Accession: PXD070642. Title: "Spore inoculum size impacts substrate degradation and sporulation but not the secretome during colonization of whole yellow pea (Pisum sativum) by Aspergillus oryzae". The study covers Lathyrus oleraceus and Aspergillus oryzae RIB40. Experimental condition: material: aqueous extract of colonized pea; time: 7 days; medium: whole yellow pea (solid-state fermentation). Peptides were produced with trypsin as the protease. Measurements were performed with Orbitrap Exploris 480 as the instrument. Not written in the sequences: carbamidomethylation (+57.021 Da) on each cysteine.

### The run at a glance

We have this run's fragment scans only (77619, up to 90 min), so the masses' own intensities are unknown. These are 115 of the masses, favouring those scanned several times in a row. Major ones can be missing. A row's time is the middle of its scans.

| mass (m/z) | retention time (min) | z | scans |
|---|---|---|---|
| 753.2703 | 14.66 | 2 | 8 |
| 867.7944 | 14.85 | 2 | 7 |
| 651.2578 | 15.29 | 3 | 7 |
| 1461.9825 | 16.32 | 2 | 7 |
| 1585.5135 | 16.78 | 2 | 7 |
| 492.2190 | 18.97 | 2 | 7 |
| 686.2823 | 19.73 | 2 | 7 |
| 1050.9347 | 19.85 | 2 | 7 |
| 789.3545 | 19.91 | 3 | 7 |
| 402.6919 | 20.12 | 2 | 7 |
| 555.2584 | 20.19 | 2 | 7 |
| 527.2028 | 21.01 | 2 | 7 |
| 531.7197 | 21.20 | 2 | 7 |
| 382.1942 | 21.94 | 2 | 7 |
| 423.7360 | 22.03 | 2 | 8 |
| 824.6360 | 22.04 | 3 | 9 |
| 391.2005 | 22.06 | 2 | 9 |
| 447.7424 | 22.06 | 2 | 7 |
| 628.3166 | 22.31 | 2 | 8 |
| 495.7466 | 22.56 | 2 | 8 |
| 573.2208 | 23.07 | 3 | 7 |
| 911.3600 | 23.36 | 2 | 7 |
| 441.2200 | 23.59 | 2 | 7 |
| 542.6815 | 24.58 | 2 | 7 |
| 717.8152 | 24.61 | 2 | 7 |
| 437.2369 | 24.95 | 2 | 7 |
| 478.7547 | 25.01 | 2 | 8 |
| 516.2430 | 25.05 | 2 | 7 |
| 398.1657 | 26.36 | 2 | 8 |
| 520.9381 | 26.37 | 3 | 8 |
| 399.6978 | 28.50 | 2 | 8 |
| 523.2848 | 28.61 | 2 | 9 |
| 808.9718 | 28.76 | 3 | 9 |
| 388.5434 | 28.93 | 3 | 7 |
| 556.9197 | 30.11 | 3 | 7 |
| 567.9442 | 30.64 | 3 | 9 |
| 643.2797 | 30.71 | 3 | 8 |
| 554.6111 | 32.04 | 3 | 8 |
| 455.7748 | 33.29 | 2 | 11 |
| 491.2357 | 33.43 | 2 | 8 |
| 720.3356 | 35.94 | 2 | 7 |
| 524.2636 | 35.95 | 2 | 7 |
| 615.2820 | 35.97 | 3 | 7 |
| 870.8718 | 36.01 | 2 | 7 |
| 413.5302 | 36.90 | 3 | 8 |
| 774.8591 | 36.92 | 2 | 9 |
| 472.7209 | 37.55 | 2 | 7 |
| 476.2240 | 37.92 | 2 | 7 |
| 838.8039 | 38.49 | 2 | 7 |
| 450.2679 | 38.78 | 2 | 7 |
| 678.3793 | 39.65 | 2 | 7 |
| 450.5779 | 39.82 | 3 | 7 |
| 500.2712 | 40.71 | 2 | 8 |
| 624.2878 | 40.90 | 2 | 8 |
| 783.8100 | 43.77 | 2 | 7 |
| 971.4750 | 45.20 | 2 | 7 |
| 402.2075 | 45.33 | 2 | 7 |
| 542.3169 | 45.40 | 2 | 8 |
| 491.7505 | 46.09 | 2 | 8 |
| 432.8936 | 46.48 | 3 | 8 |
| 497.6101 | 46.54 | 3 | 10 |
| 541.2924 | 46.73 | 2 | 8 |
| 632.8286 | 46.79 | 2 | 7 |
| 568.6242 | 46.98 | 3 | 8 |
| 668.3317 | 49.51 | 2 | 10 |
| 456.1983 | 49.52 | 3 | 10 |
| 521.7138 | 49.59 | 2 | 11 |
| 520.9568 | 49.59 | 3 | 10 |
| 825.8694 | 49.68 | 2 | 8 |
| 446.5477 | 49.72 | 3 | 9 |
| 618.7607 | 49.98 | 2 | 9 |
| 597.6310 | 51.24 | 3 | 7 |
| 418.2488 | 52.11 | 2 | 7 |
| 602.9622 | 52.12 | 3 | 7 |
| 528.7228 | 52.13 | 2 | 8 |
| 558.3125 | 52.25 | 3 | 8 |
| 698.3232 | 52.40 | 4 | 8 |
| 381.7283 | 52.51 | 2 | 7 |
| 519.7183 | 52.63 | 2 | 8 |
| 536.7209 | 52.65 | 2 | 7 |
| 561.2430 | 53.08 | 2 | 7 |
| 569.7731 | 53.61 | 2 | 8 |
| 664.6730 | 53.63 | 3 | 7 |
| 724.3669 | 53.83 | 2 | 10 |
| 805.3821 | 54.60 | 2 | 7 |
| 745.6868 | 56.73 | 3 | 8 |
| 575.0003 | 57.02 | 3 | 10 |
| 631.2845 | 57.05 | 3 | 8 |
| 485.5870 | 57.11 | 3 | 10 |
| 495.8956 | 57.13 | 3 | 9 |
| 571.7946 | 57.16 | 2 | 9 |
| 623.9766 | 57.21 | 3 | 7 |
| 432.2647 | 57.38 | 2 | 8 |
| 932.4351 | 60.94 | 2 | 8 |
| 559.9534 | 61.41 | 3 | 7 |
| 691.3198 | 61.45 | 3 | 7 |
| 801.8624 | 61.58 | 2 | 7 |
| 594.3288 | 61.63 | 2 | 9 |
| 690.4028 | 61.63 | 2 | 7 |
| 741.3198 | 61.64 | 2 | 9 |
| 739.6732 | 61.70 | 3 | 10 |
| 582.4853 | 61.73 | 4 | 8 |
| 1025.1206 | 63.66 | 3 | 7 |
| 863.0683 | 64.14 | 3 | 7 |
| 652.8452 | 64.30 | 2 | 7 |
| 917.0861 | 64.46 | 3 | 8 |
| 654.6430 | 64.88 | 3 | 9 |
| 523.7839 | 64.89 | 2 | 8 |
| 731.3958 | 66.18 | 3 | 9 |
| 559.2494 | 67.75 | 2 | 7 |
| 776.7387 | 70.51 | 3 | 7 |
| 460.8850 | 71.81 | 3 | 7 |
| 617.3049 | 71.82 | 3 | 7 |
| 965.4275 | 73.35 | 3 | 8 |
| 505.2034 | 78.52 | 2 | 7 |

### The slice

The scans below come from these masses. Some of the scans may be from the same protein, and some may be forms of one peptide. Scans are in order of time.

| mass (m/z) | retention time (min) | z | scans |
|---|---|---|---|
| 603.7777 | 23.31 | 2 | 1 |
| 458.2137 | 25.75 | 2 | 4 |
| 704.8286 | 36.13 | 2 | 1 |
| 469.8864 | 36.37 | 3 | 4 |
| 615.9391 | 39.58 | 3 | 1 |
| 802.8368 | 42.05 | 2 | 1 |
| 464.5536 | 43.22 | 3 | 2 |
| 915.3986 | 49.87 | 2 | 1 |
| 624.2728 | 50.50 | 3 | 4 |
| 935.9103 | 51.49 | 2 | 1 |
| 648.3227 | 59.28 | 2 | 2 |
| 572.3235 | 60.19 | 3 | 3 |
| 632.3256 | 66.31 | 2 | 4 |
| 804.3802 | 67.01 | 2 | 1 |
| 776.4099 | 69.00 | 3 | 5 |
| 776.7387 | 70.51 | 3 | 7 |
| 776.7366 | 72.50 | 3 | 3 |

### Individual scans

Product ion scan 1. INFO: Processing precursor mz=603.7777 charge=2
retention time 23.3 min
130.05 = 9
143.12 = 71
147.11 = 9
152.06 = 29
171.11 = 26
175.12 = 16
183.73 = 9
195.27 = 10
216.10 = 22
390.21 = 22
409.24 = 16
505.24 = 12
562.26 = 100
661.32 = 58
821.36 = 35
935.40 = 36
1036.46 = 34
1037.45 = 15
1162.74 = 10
Peaks accounted for: 175.12 [y1] | 390.21 [y3] | 505.24 [y4] | 562.26 [y5] | 661.32 [y6] | 821.36 [y7] | 935.40 [y8] | 1036.46 [y9] | 171.11 [b2] | 143.12 [a2] | 216.10 [int. TN]
Potential peptides: {"GITNCVGDNTR": "99%"}

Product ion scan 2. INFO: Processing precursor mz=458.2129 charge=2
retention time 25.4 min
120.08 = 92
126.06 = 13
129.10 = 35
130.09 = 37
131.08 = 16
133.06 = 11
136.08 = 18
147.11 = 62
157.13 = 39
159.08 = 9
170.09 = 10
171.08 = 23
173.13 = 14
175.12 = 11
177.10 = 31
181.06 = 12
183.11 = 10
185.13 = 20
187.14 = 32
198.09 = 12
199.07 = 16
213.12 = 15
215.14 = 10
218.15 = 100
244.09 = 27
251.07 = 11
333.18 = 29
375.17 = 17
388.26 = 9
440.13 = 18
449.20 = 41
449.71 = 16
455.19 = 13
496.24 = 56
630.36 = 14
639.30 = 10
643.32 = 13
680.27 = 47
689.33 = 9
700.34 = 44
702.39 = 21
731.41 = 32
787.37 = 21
Peaks accounted for: 147.11 [y1] | 218.15 [y2] | 333.18 [y3] | 496.24 [y4] | 643.32 [y5] | 700.34 [y6] | 787.37 [y7] | 129.10 [y1-H2O] | 130.09 [y1-NH3] | 198.09 [b2-H2O] | 199.07 [b2-NH3] | 680.27 [b6-H2O] | 449.20 [parent-H2O^2] | 455.19 [int. SGFY] | 120.08 [F immonium] | 136.08 [Y immonium]
Potential peptides: {"QSGFYDAK": "99%"}

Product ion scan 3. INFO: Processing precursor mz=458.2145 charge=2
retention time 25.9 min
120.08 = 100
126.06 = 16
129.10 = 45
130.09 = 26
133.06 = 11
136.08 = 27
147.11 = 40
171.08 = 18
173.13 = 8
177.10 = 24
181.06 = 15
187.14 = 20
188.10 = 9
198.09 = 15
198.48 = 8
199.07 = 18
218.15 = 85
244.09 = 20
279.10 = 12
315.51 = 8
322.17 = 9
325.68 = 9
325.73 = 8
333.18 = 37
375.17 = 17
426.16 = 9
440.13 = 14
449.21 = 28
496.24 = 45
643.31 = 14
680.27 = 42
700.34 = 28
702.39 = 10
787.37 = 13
The same precursor as scan 2 and at about the same time. Recurring here: scan 2's y1, y2, y3, y4, y5, y6 and y7.
Peaks accounted for: 147.11 [y1] | 218.15 [y2] | 333.18 [y3] | 496.24 [y4] | 643.31 [y5] | 700.34 [y6] | 787.37 [y7] | 129.10 [y1-H2O] | 130.09 [y1-NH3] | 198.09 [b2-H2O] | 199.07 [b2-NH3] | 680.27 [b6-H2O] | 188.10 [a2] | 449.21 [parent-H2O^2] | 279.10 [int. YD] | 120.08 [F immonium] | 136.08 [Y immonium]
Potential peptides: {"QSGFYDAK": "99%"}

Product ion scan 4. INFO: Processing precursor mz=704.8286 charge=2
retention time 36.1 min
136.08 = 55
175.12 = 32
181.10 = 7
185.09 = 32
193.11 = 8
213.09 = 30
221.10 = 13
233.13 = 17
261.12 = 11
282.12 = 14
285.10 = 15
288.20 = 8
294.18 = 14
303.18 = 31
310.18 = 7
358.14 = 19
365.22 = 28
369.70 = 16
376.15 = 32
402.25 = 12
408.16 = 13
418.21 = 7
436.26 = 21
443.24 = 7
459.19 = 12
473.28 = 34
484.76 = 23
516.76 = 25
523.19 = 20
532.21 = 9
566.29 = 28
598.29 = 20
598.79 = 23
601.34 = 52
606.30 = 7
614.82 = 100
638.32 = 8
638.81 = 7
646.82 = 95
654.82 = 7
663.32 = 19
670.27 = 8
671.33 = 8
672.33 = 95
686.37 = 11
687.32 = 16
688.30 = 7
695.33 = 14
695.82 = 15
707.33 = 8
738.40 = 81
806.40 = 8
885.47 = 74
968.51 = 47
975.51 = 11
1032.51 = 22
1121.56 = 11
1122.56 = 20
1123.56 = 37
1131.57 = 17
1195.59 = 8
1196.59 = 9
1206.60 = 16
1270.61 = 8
Peaks accounted for: 175.12 [y1] | 288.20 [y2] | 402.25 [y3] | 473.28 [y4] | 601.34 [y5] | 738.40 [y6] | 369.70 [y6^2] | 885.47 [y7] | 443.24 [y7^2] | 1032.51 [y8] | 516.76 [y8^2] | 598.29 [y9^2] | 646.82 [y10^2] | 213.09 [b2] | 376.15 [b3] | 523.19 [b4] | 968.51 [y8-CH4SO] | 484.76 [y8-CH4SO^2] | 1131.57 [y9-CH4SO] | 566.29 [y9-CH4SO^2] | 614.82 [y10-CH4SO^2] | 358.14 [b3-H2O] | 459.19 [b7-H2O^2] | 185.09 [a2] | 672.33 [parent-CH4SO^2] | 695.33 [parent-H2O^2] | 695.82 [parent-NH3^2] | 233.13 [int. PY-CO] | 261.12 [int. PY] | 408.16 [int. PYM(+15.99)] | 136.08 [Y immonium] | 598.79 [y9^2+i]
Potential peptides: {"DPYM(+15.99)FHQANLR selected as M+1": "99%"}

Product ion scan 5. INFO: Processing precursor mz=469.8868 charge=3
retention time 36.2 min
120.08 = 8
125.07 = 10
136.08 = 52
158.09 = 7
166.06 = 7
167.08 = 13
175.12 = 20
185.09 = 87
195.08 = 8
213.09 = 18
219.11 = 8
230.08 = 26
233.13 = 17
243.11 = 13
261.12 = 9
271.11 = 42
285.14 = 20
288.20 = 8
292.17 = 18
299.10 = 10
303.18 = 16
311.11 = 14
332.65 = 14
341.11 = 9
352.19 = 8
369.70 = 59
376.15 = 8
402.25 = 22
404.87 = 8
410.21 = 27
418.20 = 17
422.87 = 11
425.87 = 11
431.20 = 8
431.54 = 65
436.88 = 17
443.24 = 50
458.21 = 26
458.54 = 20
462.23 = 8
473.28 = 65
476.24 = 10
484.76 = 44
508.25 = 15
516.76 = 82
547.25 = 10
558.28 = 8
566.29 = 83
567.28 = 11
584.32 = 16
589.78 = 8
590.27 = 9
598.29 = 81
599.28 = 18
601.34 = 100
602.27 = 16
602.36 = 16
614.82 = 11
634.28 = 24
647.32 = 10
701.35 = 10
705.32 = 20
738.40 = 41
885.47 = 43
Peaks accounted for: 175.12 [y1] | 288.20 [y2] | 402.25 [y3] | 473.28 [y4] | 601.34 [y5] | 738.40 [y6] | 369.70 [y6^2] | 885.47 [y7] | 443.24 [y7^2] | 516.76 [y8^2] | 598.29 [y9^2] | 431.54 [y10^3] | 213.09 [b2] | 376.15 [b3] | 158.09 [y1-NH3] | 484.76 [y8-CH4SO^2] | 508.25 [y8-NH3^2] | 566.29 [y9-CH4SO^2] | 589.78 [y9-NH3^2] | 195.08 [b2-H2O] | 185.09 [a2] | 233.13 [int. PY-CO] | 261.12 [int. PY] | 285.14 [int. FH] | 311.11 [int. YM(+15.99)] | 120.08 [F immonium] | 136.08 [Y immonium] | 590.27 [y9-NH3^2+i]
Potential peptides: {"DPYM(+15.99)FHQANLR": "99%"}
Another precursor seems to contribute: HM(+15.99)FGLVASEDAGR (3+, m/z 469.22): 303.18 [y3] | 418.20 [y4] | 547.25 [y5] | 634.28 [y6] | 701.35 [b6] | 705.32 [y7]

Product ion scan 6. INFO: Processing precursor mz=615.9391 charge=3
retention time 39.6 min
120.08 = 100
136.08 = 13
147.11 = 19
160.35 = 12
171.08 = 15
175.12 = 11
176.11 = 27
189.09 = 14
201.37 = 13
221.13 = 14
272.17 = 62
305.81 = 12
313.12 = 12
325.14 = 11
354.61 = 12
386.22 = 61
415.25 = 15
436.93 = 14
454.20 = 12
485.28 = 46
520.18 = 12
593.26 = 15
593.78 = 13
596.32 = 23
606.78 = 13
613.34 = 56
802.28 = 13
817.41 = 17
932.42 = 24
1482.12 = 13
Peaks accounted for: 175.12 [y1] | 272.17 [y2] | 386.22 [y3] | 485.28 [y4] | 613.34 [y5] | 932.42 [y8] | 221.13 [a2] | 171.08 [int. TS-H2O] | 189.09 [int. TS] | 120.08 [F immonium]
Potential peptides: {"FTTSASDGFDGM(+15.99)QVNPR": "90%"}

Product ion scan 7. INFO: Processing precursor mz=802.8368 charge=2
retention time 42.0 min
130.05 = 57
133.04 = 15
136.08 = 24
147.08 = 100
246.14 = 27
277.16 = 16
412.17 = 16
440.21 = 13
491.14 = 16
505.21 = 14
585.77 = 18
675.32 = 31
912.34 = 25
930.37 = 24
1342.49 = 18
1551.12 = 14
Peaks accounted for: 147.08 [y1] | 246.14 [y2] | 675.32 [y6] | 277.16 [b2] | 440.21 [b3] | 930.37 [b7] | 130.05 [y1-NH3] | 912.34 [b7-H2O] | 1342.49 [b11-NH3] | 133.04 [C(cam) immonium] | 136.08 [Y immonium]
Potential peptides: {"IYYNCDTPACTVQ": "90%"}

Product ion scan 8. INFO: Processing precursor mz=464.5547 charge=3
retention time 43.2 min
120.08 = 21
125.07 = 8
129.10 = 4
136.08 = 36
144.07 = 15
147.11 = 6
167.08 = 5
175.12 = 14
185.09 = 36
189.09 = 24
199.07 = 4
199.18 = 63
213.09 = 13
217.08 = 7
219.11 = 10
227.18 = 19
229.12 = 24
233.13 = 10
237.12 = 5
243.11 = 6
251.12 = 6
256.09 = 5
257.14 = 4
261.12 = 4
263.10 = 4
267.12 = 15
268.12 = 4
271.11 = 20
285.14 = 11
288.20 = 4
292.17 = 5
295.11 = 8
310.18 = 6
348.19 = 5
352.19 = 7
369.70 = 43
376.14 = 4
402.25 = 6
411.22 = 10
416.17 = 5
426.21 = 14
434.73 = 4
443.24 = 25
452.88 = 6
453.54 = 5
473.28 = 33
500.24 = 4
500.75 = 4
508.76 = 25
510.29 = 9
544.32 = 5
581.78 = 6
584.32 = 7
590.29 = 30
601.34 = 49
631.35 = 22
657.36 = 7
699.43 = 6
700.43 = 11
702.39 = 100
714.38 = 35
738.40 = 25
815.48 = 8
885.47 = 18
Against scan 5, this peptide measures about 16.00 Da lighter. Recurring here: that scan's y2, y3, y4, y5, y6, y6^2, y7 and y7^2. Shifted by that mass, divided by the ion's charge: that scan's y8^2 to 508.76, y9^2 to 590.29, y10^3 to 426.21.
Peaks accounted for: 175.12 [y1] | 288.20 [y2] | 402.25 [y3] | 473.28 [y4] | 601.34 [y5] | 738.40 [y6] | 369.70 [y6^2] | 885.47 [y7] | 443.24 [y7^2] | 508.76 [y8^2] | 590.29 [y9^2] | 426.21 [y10^3] | 213.09 [b2] | 584.32 [y5-NH3] | 434.73 [y7-NH3^2] | 500.24 [y8-NH3^2] | 581.78 [y9-NH3^2] | 185.09 [a2] | 233.13 [int. PY-CO] | 257.14 [int. FH-CO] | 261.12 [int. PY] | 267.12 [int. YM-CO] | 285.14 [int. FH] | 295.11 [int. YM] | 416.17 [int. MFH] | 120.08 [F immonium] | 136.08 [Y immonium] | 500.75 [y8-NH3^2+i]
Potential peptides: {"DPYMFHQANLR": "99%"}

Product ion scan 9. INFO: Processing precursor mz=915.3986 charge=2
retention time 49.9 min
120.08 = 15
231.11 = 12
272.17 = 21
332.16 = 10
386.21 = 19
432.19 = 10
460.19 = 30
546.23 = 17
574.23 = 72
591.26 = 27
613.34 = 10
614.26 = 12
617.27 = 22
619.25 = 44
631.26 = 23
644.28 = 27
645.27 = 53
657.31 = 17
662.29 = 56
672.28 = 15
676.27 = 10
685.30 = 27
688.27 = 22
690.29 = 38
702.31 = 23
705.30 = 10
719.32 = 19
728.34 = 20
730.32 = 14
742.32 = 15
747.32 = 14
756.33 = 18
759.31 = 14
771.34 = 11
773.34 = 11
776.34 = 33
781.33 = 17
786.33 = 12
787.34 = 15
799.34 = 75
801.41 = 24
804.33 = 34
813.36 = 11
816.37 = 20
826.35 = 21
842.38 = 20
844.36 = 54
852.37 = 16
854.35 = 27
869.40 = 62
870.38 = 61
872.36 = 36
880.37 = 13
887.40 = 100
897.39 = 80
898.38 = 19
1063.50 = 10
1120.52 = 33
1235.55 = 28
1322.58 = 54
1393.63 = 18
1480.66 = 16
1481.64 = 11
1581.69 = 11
Compared with scan 6, the neutral mass is about 16.01 Da lighter. Shared peaks include that scan's y2, y3 and y5.
Peaks accounted for: 272.17 [y2] | 386.21 [y3] | 613.34 [y5] | 801.41 [y7] | 1063.50 [y9] | 1120.52 [y10] | 1235.55 [y11] | 1322.58 [y12] | 1393.63 [y13] | 1480.66 [y14] | 1581.69 [y15] | 231.11 [b2-H2O] | 332.16 [b3-H2O] | 120.08 [F immonium]
Potential peptides: {"FTTSASDGFDGMQVNPR": "90%"}

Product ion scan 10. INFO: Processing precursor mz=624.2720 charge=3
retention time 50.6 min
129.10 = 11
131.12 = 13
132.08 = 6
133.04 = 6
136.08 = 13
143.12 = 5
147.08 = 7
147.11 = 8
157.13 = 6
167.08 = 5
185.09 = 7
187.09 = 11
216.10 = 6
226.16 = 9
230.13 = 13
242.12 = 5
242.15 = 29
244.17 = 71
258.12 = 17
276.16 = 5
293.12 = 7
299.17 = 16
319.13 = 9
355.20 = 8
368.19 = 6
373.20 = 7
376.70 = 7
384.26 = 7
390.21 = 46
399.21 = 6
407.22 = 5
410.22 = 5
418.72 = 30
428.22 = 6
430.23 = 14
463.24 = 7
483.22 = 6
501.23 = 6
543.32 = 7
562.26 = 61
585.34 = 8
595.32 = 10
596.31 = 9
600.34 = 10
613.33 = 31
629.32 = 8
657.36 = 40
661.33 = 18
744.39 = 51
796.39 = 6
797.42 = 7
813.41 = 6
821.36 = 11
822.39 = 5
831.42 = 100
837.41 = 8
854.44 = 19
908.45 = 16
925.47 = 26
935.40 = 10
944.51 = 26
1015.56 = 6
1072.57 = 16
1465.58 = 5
Against scan 1, this peptide measures about 664.25 Da heavier. The peaks in common include that scan's y3, y5, y6, y7 and y8.
Peaks accounted for: 276.16 [y2] | 390.21 [y3] | 562.26 [y5] | 661.33 [y6] | 821.36 [y7] | 935.40 [y8] | 258.12 [b2] | 230.13 [a2] | 133.04 [C(cam) immonium] | 136.08 [Y immonium]
Potential peptides: {"AWYEN(+0.98)GITNCVGDNTR": "90%"}

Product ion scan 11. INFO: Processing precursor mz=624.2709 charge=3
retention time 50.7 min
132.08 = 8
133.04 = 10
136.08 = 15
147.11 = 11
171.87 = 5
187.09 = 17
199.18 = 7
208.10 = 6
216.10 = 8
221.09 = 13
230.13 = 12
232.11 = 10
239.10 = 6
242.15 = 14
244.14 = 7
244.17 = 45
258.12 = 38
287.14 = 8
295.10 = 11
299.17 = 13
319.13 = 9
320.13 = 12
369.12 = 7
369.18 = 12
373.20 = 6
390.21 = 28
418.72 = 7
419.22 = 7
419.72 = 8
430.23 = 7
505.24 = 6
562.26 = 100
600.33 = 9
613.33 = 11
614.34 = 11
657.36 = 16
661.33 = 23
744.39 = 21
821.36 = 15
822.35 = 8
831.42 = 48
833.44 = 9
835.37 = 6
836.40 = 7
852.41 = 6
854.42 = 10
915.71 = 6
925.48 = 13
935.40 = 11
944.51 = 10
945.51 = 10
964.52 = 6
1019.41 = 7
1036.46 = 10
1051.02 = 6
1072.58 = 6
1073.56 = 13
The same precursor as scan 10 and at about the same time. Shared peaks include that scan's b2, y3, y5, y6, y7 and y8.
Peaks accounted for: 390.21 [y3] | 505.24 [y4] | 562.26 [y5] | 661.33 [y6] | 821.36 [y7] | 935.40 [y8] | 1036.46 [y9] | 258.12 [b2] | 835.37 [b7] | 1019.41 [y9-NH3] | 230.13 [a2] | 133.04 [C(cam) immonium] | 136.08 [Y immonium]
Potential peptides: {"AWYEN(+0.98)GITNCVGDNTR": "90%"}

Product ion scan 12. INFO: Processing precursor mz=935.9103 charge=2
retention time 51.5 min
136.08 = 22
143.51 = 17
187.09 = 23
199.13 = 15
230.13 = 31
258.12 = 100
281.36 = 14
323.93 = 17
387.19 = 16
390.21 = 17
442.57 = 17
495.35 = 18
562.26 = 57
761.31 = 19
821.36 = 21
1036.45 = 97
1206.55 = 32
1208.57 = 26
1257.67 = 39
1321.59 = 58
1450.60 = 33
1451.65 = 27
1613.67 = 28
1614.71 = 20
The same neutral mass as scan 10, at another charge. Recurring here: scan 10's b2, y3, y5 and y7.
Peaks accounted for: 390.21 [y3] | 562.26 [y5] | 821.36 [y7] | 1036.45 [y9] | 1206.55 [y11] | 1321.59 [y12] | 1450.60 [y13] | 1613.67 [y14] | 258.12 [b2] | 230.13 [a2] | 136.08 [Y immonium]
Potential peptides: {"AWYEN(+0.98)GITNCVGDNTR": "90%"}

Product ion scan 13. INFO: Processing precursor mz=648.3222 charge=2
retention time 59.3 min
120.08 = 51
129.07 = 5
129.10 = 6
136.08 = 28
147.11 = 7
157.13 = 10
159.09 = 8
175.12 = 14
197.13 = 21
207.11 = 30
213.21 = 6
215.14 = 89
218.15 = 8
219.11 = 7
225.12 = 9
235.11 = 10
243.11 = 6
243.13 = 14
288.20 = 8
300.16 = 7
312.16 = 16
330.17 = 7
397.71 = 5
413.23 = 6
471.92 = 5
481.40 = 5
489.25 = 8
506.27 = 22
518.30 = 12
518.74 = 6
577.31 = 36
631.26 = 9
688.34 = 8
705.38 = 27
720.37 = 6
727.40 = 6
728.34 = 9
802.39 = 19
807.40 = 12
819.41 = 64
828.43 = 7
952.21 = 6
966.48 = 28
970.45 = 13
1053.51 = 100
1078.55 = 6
Peaks accounted for: 175.12 [y1] | 288.20 [y2] | 506.27 [y3] | 577.31 [y4] | 819.41 [y6] | 966.48 [y7] | 1053.51 [y8] | 243.13 [b2] | 330.17 [b3] | 489.25 [y3-NH3] | 688.34 [y5-NH3] | 802.39 [y6-NH3] | 225.12 [b2-H2O] | 312.16 [b3-H2O] | 215.14 [a2] | 207.11 [int. SF-CO] | 235.11 [int. SF] | 243.11 [int. NQ] | 120.08 [F immonium] | 159.09 [W immonium]
Potential peptides: {"EISFNQAW(+31.99)LR": "90%"}

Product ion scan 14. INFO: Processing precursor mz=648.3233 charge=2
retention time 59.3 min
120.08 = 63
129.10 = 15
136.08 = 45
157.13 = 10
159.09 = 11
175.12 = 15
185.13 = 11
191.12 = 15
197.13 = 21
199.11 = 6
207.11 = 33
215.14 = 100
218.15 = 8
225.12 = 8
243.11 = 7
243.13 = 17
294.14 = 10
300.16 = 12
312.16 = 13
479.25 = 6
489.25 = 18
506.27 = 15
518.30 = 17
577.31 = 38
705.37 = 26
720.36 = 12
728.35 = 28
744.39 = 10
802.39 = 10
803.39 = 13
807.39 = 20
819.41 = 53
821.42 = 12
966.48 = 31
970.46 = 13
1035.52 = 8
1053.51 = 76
Same precursor as scan 13 and at about the same time. The peaks in common include scan 13's b2, y1, y3, y4, y6, y7 and y8.
Peaks accounted for: 175.12 [y1] | 506.27 [y3] | 577.31 [y4] | 705.37 [y5] | 819.41 [y6] | 966.48 [y7] | 1053.51 [y8] | 243.13 [b2] | 489.25 [y3-NH3] | 802.39 [y6-NH3] | 1035.52 [y8-H2O] | 225.12 [b2-H2O] | 312.16 [b3-H2O] | 215.14 [a2] | 120.08 [F immonium] | 159.09 [W immonium]
Potential peptides: {"EISFNQAW(+31.99)LR": "85%"}

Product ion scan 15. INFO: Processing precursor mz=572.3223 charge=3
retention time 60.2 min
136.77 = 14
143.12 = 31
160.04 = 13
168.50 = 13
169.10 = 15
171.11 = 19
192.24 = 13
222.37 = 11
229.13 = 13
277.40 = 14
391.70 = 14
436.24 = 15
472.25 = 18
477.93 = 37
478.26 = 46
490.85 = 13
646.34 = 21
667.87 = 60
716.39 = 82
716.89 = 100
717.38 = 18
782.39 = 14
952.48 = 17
Peaks accounted for: 782.39 [y7] | 391.70 [y7^2] | 952.48 [y9] | 667.87 [y13^2] | 716.39 [y14^2] | 477.93 [y14^3] | 171.11 [b2] | 229.13 [y4-NH3^2] | 143.12 [a2] | 169.10 [int. PA] | 478.26 [y14^3+i] | 716.89 [y14^2+i]
Potential peptides: {"GIIPPAITGLHNGDALR": "85%"}

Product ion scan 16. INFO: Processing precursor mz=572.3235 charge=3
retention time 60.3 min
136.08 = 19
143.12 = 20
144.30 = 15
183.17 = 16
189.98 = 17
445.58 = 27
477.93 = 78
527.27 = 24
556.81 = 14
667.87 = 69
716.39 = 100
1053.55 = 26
The same precursor as scan 15 and at about the same time. The peaks in common include scan 15's y13^2, y14^2 and y14^3.
Peaks accounted for: 1053.55 [y10] | 527.27 [y10^2] | 667.87 [y13^2] | 716.39 [y14^2] | 477.93 [y14^3] | 143.12 [a2]
Potential peptides: {"GIIPPAITGLHNGDALR": "60%"}

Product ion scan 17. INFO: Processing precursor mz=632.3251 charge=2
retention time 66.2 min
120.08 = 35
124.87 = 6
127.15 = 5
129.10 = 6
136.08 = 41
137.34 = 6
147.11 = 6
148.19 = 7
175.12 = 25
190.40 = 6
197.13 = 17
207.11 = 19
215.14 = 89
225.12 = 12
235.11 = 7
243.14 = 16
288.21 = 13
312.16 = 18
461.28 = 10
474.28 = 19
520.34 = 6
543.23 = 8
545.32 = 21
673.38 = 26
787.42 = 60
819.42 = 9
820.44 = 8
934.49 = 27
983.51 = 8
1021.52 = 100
Compared with scan 13, this peptide measures about 31.99 Da lighter. Recurring here: that scan's b2, y1 and y2. Shifted by that mass: scan 13's y3 to 474.28, y4 to 545.32, y6 to 787.42, y7 to 934.49, y8 to 1021.52.
Peaks accounted for: 175.12 [y1] | 288.21 [y2] | 474.28 [y3] | 545.32 [y4] | 673.38 [y5] | 787.42 [y6] | 934.49 [y7] | 1021.52 [y8] | 243.14 [b2] | 225.12 [b2-H2O] | 312.16 [b3-H2O] | 215.14 [a2] | 207.11 [int. SF-CO] | 235.11 [int. SF] | 120.08 [F immonium]
Potential peptides: {"EISFNQAWLR": "99%"}

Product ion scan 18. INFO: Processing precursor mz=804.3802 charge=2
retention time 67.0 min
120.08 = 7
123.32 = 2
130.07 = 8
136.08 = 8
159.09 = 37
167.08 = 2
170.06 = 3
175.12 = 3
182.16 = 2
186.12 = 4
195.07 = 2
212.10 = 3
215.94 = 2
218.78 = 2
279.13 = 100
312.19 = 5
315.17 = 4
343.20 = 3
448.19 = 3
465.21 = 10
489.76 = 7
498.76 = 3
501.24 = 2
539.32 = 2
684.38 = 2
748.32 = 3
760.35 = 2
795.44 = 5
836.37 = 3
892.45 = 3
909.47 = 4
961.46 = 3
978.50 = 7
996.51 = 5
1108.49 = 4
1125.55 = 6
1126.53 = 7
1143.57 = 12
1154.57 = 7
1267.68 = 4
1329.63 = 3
Peaks accounted for: 279.13 [y2] | 465.21 [y3] | 312.19 [b3] | 539.32 [b5] | 795.44 [b7] | 909.47 [b8] | 996.51 [b9] | 1143.57 [b10] | 1329.63 [b11] | 892.45 [b8-NH3] | 978.50 [b9-H2O] | 1125.55 [b10-H2O] | 1126.53 [b10-NH3] | 136.08 [Y immonium] | 159.09 [W immonium]
Potential peptides: {"TPLLNQQNSM(+15.99)WPY": "99%"}

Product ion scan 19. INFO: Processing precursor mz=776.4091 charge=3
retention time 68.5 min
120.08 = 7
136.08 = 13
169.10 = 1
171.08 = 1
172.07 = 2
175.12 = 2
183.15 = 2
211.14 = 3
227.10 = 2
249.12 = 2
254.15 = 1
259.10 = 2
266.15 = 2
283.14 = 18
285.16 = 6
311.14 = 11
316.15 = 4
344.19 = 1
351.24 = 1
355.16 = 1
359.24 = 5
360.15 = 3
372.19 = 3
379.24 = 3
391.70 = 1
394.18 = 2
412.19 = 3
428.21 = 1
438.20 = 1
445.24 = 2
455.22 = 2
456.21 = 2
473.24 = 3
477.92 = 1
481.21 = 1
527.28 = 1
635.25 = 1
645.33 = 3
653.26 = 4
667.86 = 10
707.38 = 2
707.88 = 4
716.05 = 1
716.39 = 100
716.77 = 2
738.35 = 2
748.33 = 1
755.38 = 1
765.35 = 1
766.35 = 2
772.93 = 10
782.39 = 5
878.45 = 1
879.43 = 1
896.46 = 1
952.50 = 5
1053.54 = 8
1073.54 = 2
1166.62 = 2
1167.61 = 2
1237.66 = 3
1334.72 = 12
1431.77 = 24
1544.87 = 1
Compared with scan 15, the neutral mass is about 612.26 Da heavier. Shared peaks include that scan's y7, y7^2, y9, y13^2 and y14^2.
Peaks accounted for: 175.12 [y1] | 359.24 [y3] | 266.15 [y5^2] | 645.33 [y6] | 782.39 [y7] | 391.70 [y7^2] | 952.50 [y9] | 1053.54 [y10] | 527.28 [y10^2] | 1166.62 [y11] | 1237.66 [y12] | 1334.72 [y13] | 667.86 [y13^2] | 1431.77 [y14] | 716.39 [y14^2] | 1544.87 [y15] | 772.93 [y15^2] | 311.14 [b2] | 412.19 [b3] | 896.46 [b8] | 707.38 [y14-H2O^2] | 707.88 [y14-NH3^2] | 394.18 [b3-H2O] | 481.21 [b4-H2O] | 653.26 [b6-NH3] | 765.35 [b7-H2O] | 766.35 [b7-NH3] | 878.45 [b8-H2O] | 879.43 [b8-NH3] | 283.14 [a2] | 169.10 [int. PA] | 172.07 [int. NG] | 183.15 [int. IP-CO] | 211.14 [int. IP] | 249.12 [int. FT] | 259.10 [int. SNG] | 285.16 [int. NGI] | 360.15 [int. TSNG] | 372.19 [int. SNGI] | 379.24 [int. IPPA] | 120.08 [F immonium] | 136.08 [Y immonium]
Potential peptides: {"YFTSNGIIPPAITGLHNGDALR": "99%"}

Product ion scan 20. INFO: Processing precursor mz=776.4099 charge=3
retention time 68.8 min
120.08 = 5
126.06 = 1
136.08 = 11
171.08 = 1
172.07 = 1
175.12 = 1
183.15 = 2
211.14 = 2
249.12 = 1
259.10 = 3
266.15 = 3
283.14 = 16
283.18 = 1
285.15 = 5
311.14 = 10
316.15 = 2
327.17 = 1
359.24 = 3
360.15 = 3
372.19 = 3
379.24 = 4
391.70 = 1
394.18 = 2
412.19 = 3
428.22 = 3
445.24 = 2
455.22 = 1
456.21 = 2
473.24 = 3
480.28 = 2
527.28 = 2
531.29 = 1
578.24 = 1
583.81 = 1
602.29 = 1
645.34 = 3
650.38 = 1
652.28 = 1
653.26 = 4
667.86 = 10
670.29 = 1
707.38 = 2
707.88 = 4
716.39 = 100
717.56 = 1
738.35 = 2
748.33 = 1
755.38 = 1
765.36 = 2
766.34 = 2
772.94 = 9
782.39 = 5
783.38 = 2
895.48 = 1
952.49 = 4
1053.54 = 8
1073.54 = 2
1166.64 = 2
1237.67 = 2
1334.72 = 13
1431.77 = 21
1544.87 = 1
The same precursor as scan 19 and at about the same time. The peaks in common include scan 19's y11, y12, y13, y13^2, y14, y14^2, y15 and y15^2.
Peaks accounted for: 175.12 [y1] | 359.24 [y3] | 531.29 [y5] | 266.15 [y5^2] | 645.34 [y6] | 782.39 [y7] | 391.70 [y7^2] | 895.48 [y8] | 952.49 [y9] | 1053.54 [y10] | 527.28 [y10^2] | 1166.64 [y11] | 583.81 [y11^2] | 1237.67 [y12] | 1334.72 [y13] | 667.86 [y13^2] | 1431.77 [y14] | 716.39 [y14^2] | 1544.87 [y15] | 772.94 [y15^2] | 311.14 [b2] | 412.19 [b3] | 670.29 [b6] | 707.38 [y14-H2O^2] | 707.88 [y14-NH3^2] | 394.18 [b3-H2O] | 652.28 [b6-H2O] | 653.26 [b6-NH3] | 765.36 [b7-H2O] | 766.34 [b7-NH3] | 1073.54 [b10-NH3] | 283.14 [a2] | 172.07 [int. NG] | 183.15 [int. IP-CO] | 211.14 [int. IP] | 249.12 [int. FT] | 259.10 [int. SNG] | 285.15 [int. NGI] | 360.15 [int. TSNG] | 372.19 [int. SNGI] | 379.24 [int. IPPA] | 480.28 [int. PPAIT] | 120.08 [F immonium] | 136.08 [Y immonium]
Potential peptides: {"YFTSNGIIPPAITGLHNGDALR": "99%"}

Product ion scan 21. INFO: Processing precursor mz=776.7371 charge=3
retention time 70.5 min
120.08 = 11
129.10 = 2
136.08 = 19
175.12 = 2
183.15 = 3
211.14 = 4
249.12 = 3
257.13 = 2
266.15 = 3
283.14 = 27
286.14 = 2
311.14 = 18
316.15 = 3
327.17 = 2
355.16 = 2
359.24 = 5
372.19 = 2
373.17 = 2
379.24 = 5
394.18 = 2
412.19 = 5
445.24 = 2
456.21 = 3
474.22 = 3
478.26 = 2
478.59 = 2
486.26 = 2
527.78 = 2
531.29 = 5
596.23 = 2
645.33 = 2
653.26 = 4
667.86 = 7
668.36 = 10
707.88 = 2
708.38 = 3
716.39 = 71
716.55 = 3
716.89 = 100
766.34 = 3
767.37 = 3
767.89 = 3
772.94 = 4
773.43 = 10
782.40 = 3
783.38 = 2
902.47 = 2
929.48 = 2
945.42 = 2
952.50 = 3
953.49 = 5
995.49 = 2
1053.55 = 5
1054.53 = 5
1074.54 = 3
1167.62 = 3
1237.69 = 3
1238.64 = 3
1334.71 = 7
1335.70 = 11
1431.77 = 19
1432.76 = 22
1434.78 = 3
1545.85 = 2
Peaks accounted for: nothing assigned
Potential peptides: not identified

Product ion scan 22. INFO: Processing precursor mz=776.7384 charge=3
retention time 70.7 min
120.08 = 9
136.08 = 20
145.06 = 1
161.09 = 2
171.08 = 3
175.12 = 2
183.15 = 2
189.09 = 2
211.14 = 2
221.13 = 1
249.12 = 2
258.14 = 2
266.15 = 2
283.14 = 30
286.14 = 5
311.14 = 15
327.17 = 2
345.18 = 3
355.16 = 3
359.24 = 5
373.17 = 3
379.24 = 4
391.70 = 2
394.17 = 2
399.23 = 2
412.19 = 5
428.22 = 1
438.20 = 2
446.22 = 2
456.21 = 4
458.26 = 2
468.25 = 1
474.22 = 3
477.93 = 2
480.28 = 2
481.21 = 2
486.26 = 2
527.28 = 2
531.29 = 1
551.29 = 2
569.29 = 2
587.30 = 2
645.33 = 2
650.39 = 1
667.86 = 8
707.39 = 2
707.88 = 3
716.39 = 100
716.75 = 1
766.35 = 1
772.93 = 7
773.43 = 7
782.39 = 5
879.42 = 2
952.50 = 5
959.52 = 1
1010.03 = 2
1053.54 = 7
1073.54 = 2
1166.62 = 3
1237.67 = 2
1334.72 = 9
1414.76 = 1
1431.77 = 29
Relative to scan 20, this peptide measures about 0.99 Da heavier. Shared peaks include that scan's y10^2, y11, y12, y13, y13^2, y14, y14^2 and y15^2.
Peaks accounted for: 175.12 [y1] | 359.24 [y3] | 531.29 [y5] | 266.15 [y5^2] | 645.33 [y6] | 782.39 [y7] | 391.70 [y7^2] | 952.50 [y9] | 1053.54 [y10] | 527.28 [y10^2] | 1166.62 [y11] | 1237.67 [y12] | 1334.72 [y13] | 667.86 [y13^2] | 1431.77 [y14] | 716.39 [y14^2] | 772.93 [y15^2] | 311.14 [b2] | 412.19 [b3] | 1414.76 [y14-NH3] | 707.39 [y14-H2O^2] | 707.88 [y14-NH3^2] | 394.17 [b3-H2O] | 481.21 [b4-H2O] | 766.35 [b7-H2O] | 879.42 [b8-H2O] | 1073.54 [b10-H2O] | 283.14 [a2] | 161.09 [int. TS-CO] | 171.08 [int. TS-H2O] | 183.15 [int. IP-CO] | 189.09 [int. TS] | 211.14 [int. IP] | 221.13 [int. FT-CO] | 249.12 [int. FT] | 286.14 [int. N(+0.98)GI] | 373.17 [int. SN(+0.98)GI] | 379.24 [int. IPPA] | 399.23 [int. N(+0.98)GII] | 480.28 [int. PPAIT] | 120.08 [F immonium] | 136.08 [Y immonium] | 773.43 [y15^2+i]
Potential peptides: {"YFTSN(+0.98)GIIPPAITGLHNGDALR": "90%"}

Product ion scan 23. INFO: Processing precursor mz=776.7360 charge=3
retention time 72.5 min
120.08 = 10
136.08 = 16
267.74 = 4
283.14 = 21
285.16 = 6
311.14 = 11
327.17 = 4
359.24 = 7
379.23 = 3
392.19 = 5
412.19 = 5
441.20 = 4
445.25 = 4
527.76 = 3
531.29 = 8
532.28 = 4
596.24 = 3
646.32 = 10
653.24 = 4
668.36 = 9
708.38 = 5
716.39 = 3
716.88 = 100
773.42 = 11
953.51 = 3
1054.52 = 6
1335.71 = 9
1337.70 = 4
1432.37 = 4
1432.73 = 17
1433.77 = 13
The same precursor as scan 22, but 2 min later. A modification may sit on another residue here, which would move the fragments between the two sites. The peaks in common include that scan's b2, b3, y3 and y5.
Peaks accounted for: 359.24 [y3] | 531.29 [y5] | 646.32 [y6] | 392.19 [y7^2] | 1054.52 [y10] | 527.76 [y10^2] | 1335.71 [y13] | 668.36 [y13^2] | 716.88 [y14^2] | 773.42 [y15^2] | 311.14 [b2] | 412.19 [b3] | 1432.73 [b14] | 708.38 [y14-NH3^2] | 596.24 [b5-NH3] | 283.14 [a2] | 285.16 [int. NGI] | 379.23 [int. IPPA] | 120.08 [F immonium] | 136.08 [Y immonium]
Potential peptides: {"YFTSNGIIPPAITGLHN(+0.98)GDALR": "98%"}

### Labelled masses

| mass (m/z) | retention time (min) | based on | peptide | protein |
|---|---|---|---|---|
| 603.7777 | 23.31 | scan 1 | GITNCVGDNTR | DNA, SC005 (Q2UPW2) |
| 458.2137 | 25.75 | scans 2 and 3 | QSGFYDAK | DNA, SC005 (Q2UPW2) |
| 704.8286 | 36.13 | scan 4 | DPYM(+15.99)FHQANLR selected as M+1 | DNA, SC005 (Q2UPW2) |
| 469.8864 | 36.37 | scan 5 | DPYM(+15.99)FHQANLR | DNA, SC005 (Q2UPW2) |
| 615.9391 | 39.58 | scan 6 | FTTSASDGFDGM(+15.99)QVNPR | DNA, SC005 (Q2UPW2) |
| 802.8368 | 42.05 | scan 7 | IYYNCDTPACTVQ | DNA, SC005 (Q2UPW2) |
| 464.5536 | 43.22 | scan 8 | DPYMFHQANLR | DNA, SC005 (Q2UPW2) |
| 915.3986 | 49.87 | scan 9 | FTTSASDGFDGMQVNPR | DNA, SC005 (Q2UPW2) |
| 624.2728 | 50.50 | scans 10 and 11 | AWYEN(+0.98)GITNCVGDNTR | DNA, SC005 (Q2UPW2) |
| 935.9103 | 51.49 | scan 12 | AWYEN(+0.98)GITNCVGDNTR | DNA, SC005 (Q2UPW2) |
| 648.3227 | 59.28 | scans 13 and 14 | EISFNQAW(+31.99)LR | DNA, SC005 (Q2UPW2) |
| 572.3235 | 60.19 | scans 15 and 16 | GIIPPAITGLHNGDALR | DNA, SC005 (Q2UPW2) |
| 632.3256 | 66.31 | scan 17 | EISFNQAWLR | DNA, SC005 (Q2UPW2) |
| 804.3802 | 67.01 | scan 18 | TPLLNQQNSM(+15.99)WPY | DNA, SC005 (Q2UPW2) |
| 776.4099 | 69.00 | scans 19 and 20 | YFTSNGIIPPAITGLHNGDALR | DNA, SC005 (Q2UPW2) |
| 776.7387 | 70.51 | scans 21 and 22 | YFTSN(+0.98)GIIPPAITGLHNGDALR | DNA, SC005 (Q2UPW2) |
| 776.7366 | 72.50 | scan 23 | YFTSNGIIPPAITGLHN(+0.98)GDALR | DNA, SC005 (Q2UPW2) |

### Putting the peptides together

- Scans 1, 2, 3, 4, 5, 6, 7, 8, 9, 10, 11, 12, 13, 14, 15, 17, 18, 19, 20, 22 and 23: 10 peptides of DNA, SC005 (AO090005001484, Q2UPW2). These scans cover residues 407-492, 497-509 and 542-552 of its 685 residues. Scan 16 may belong here too.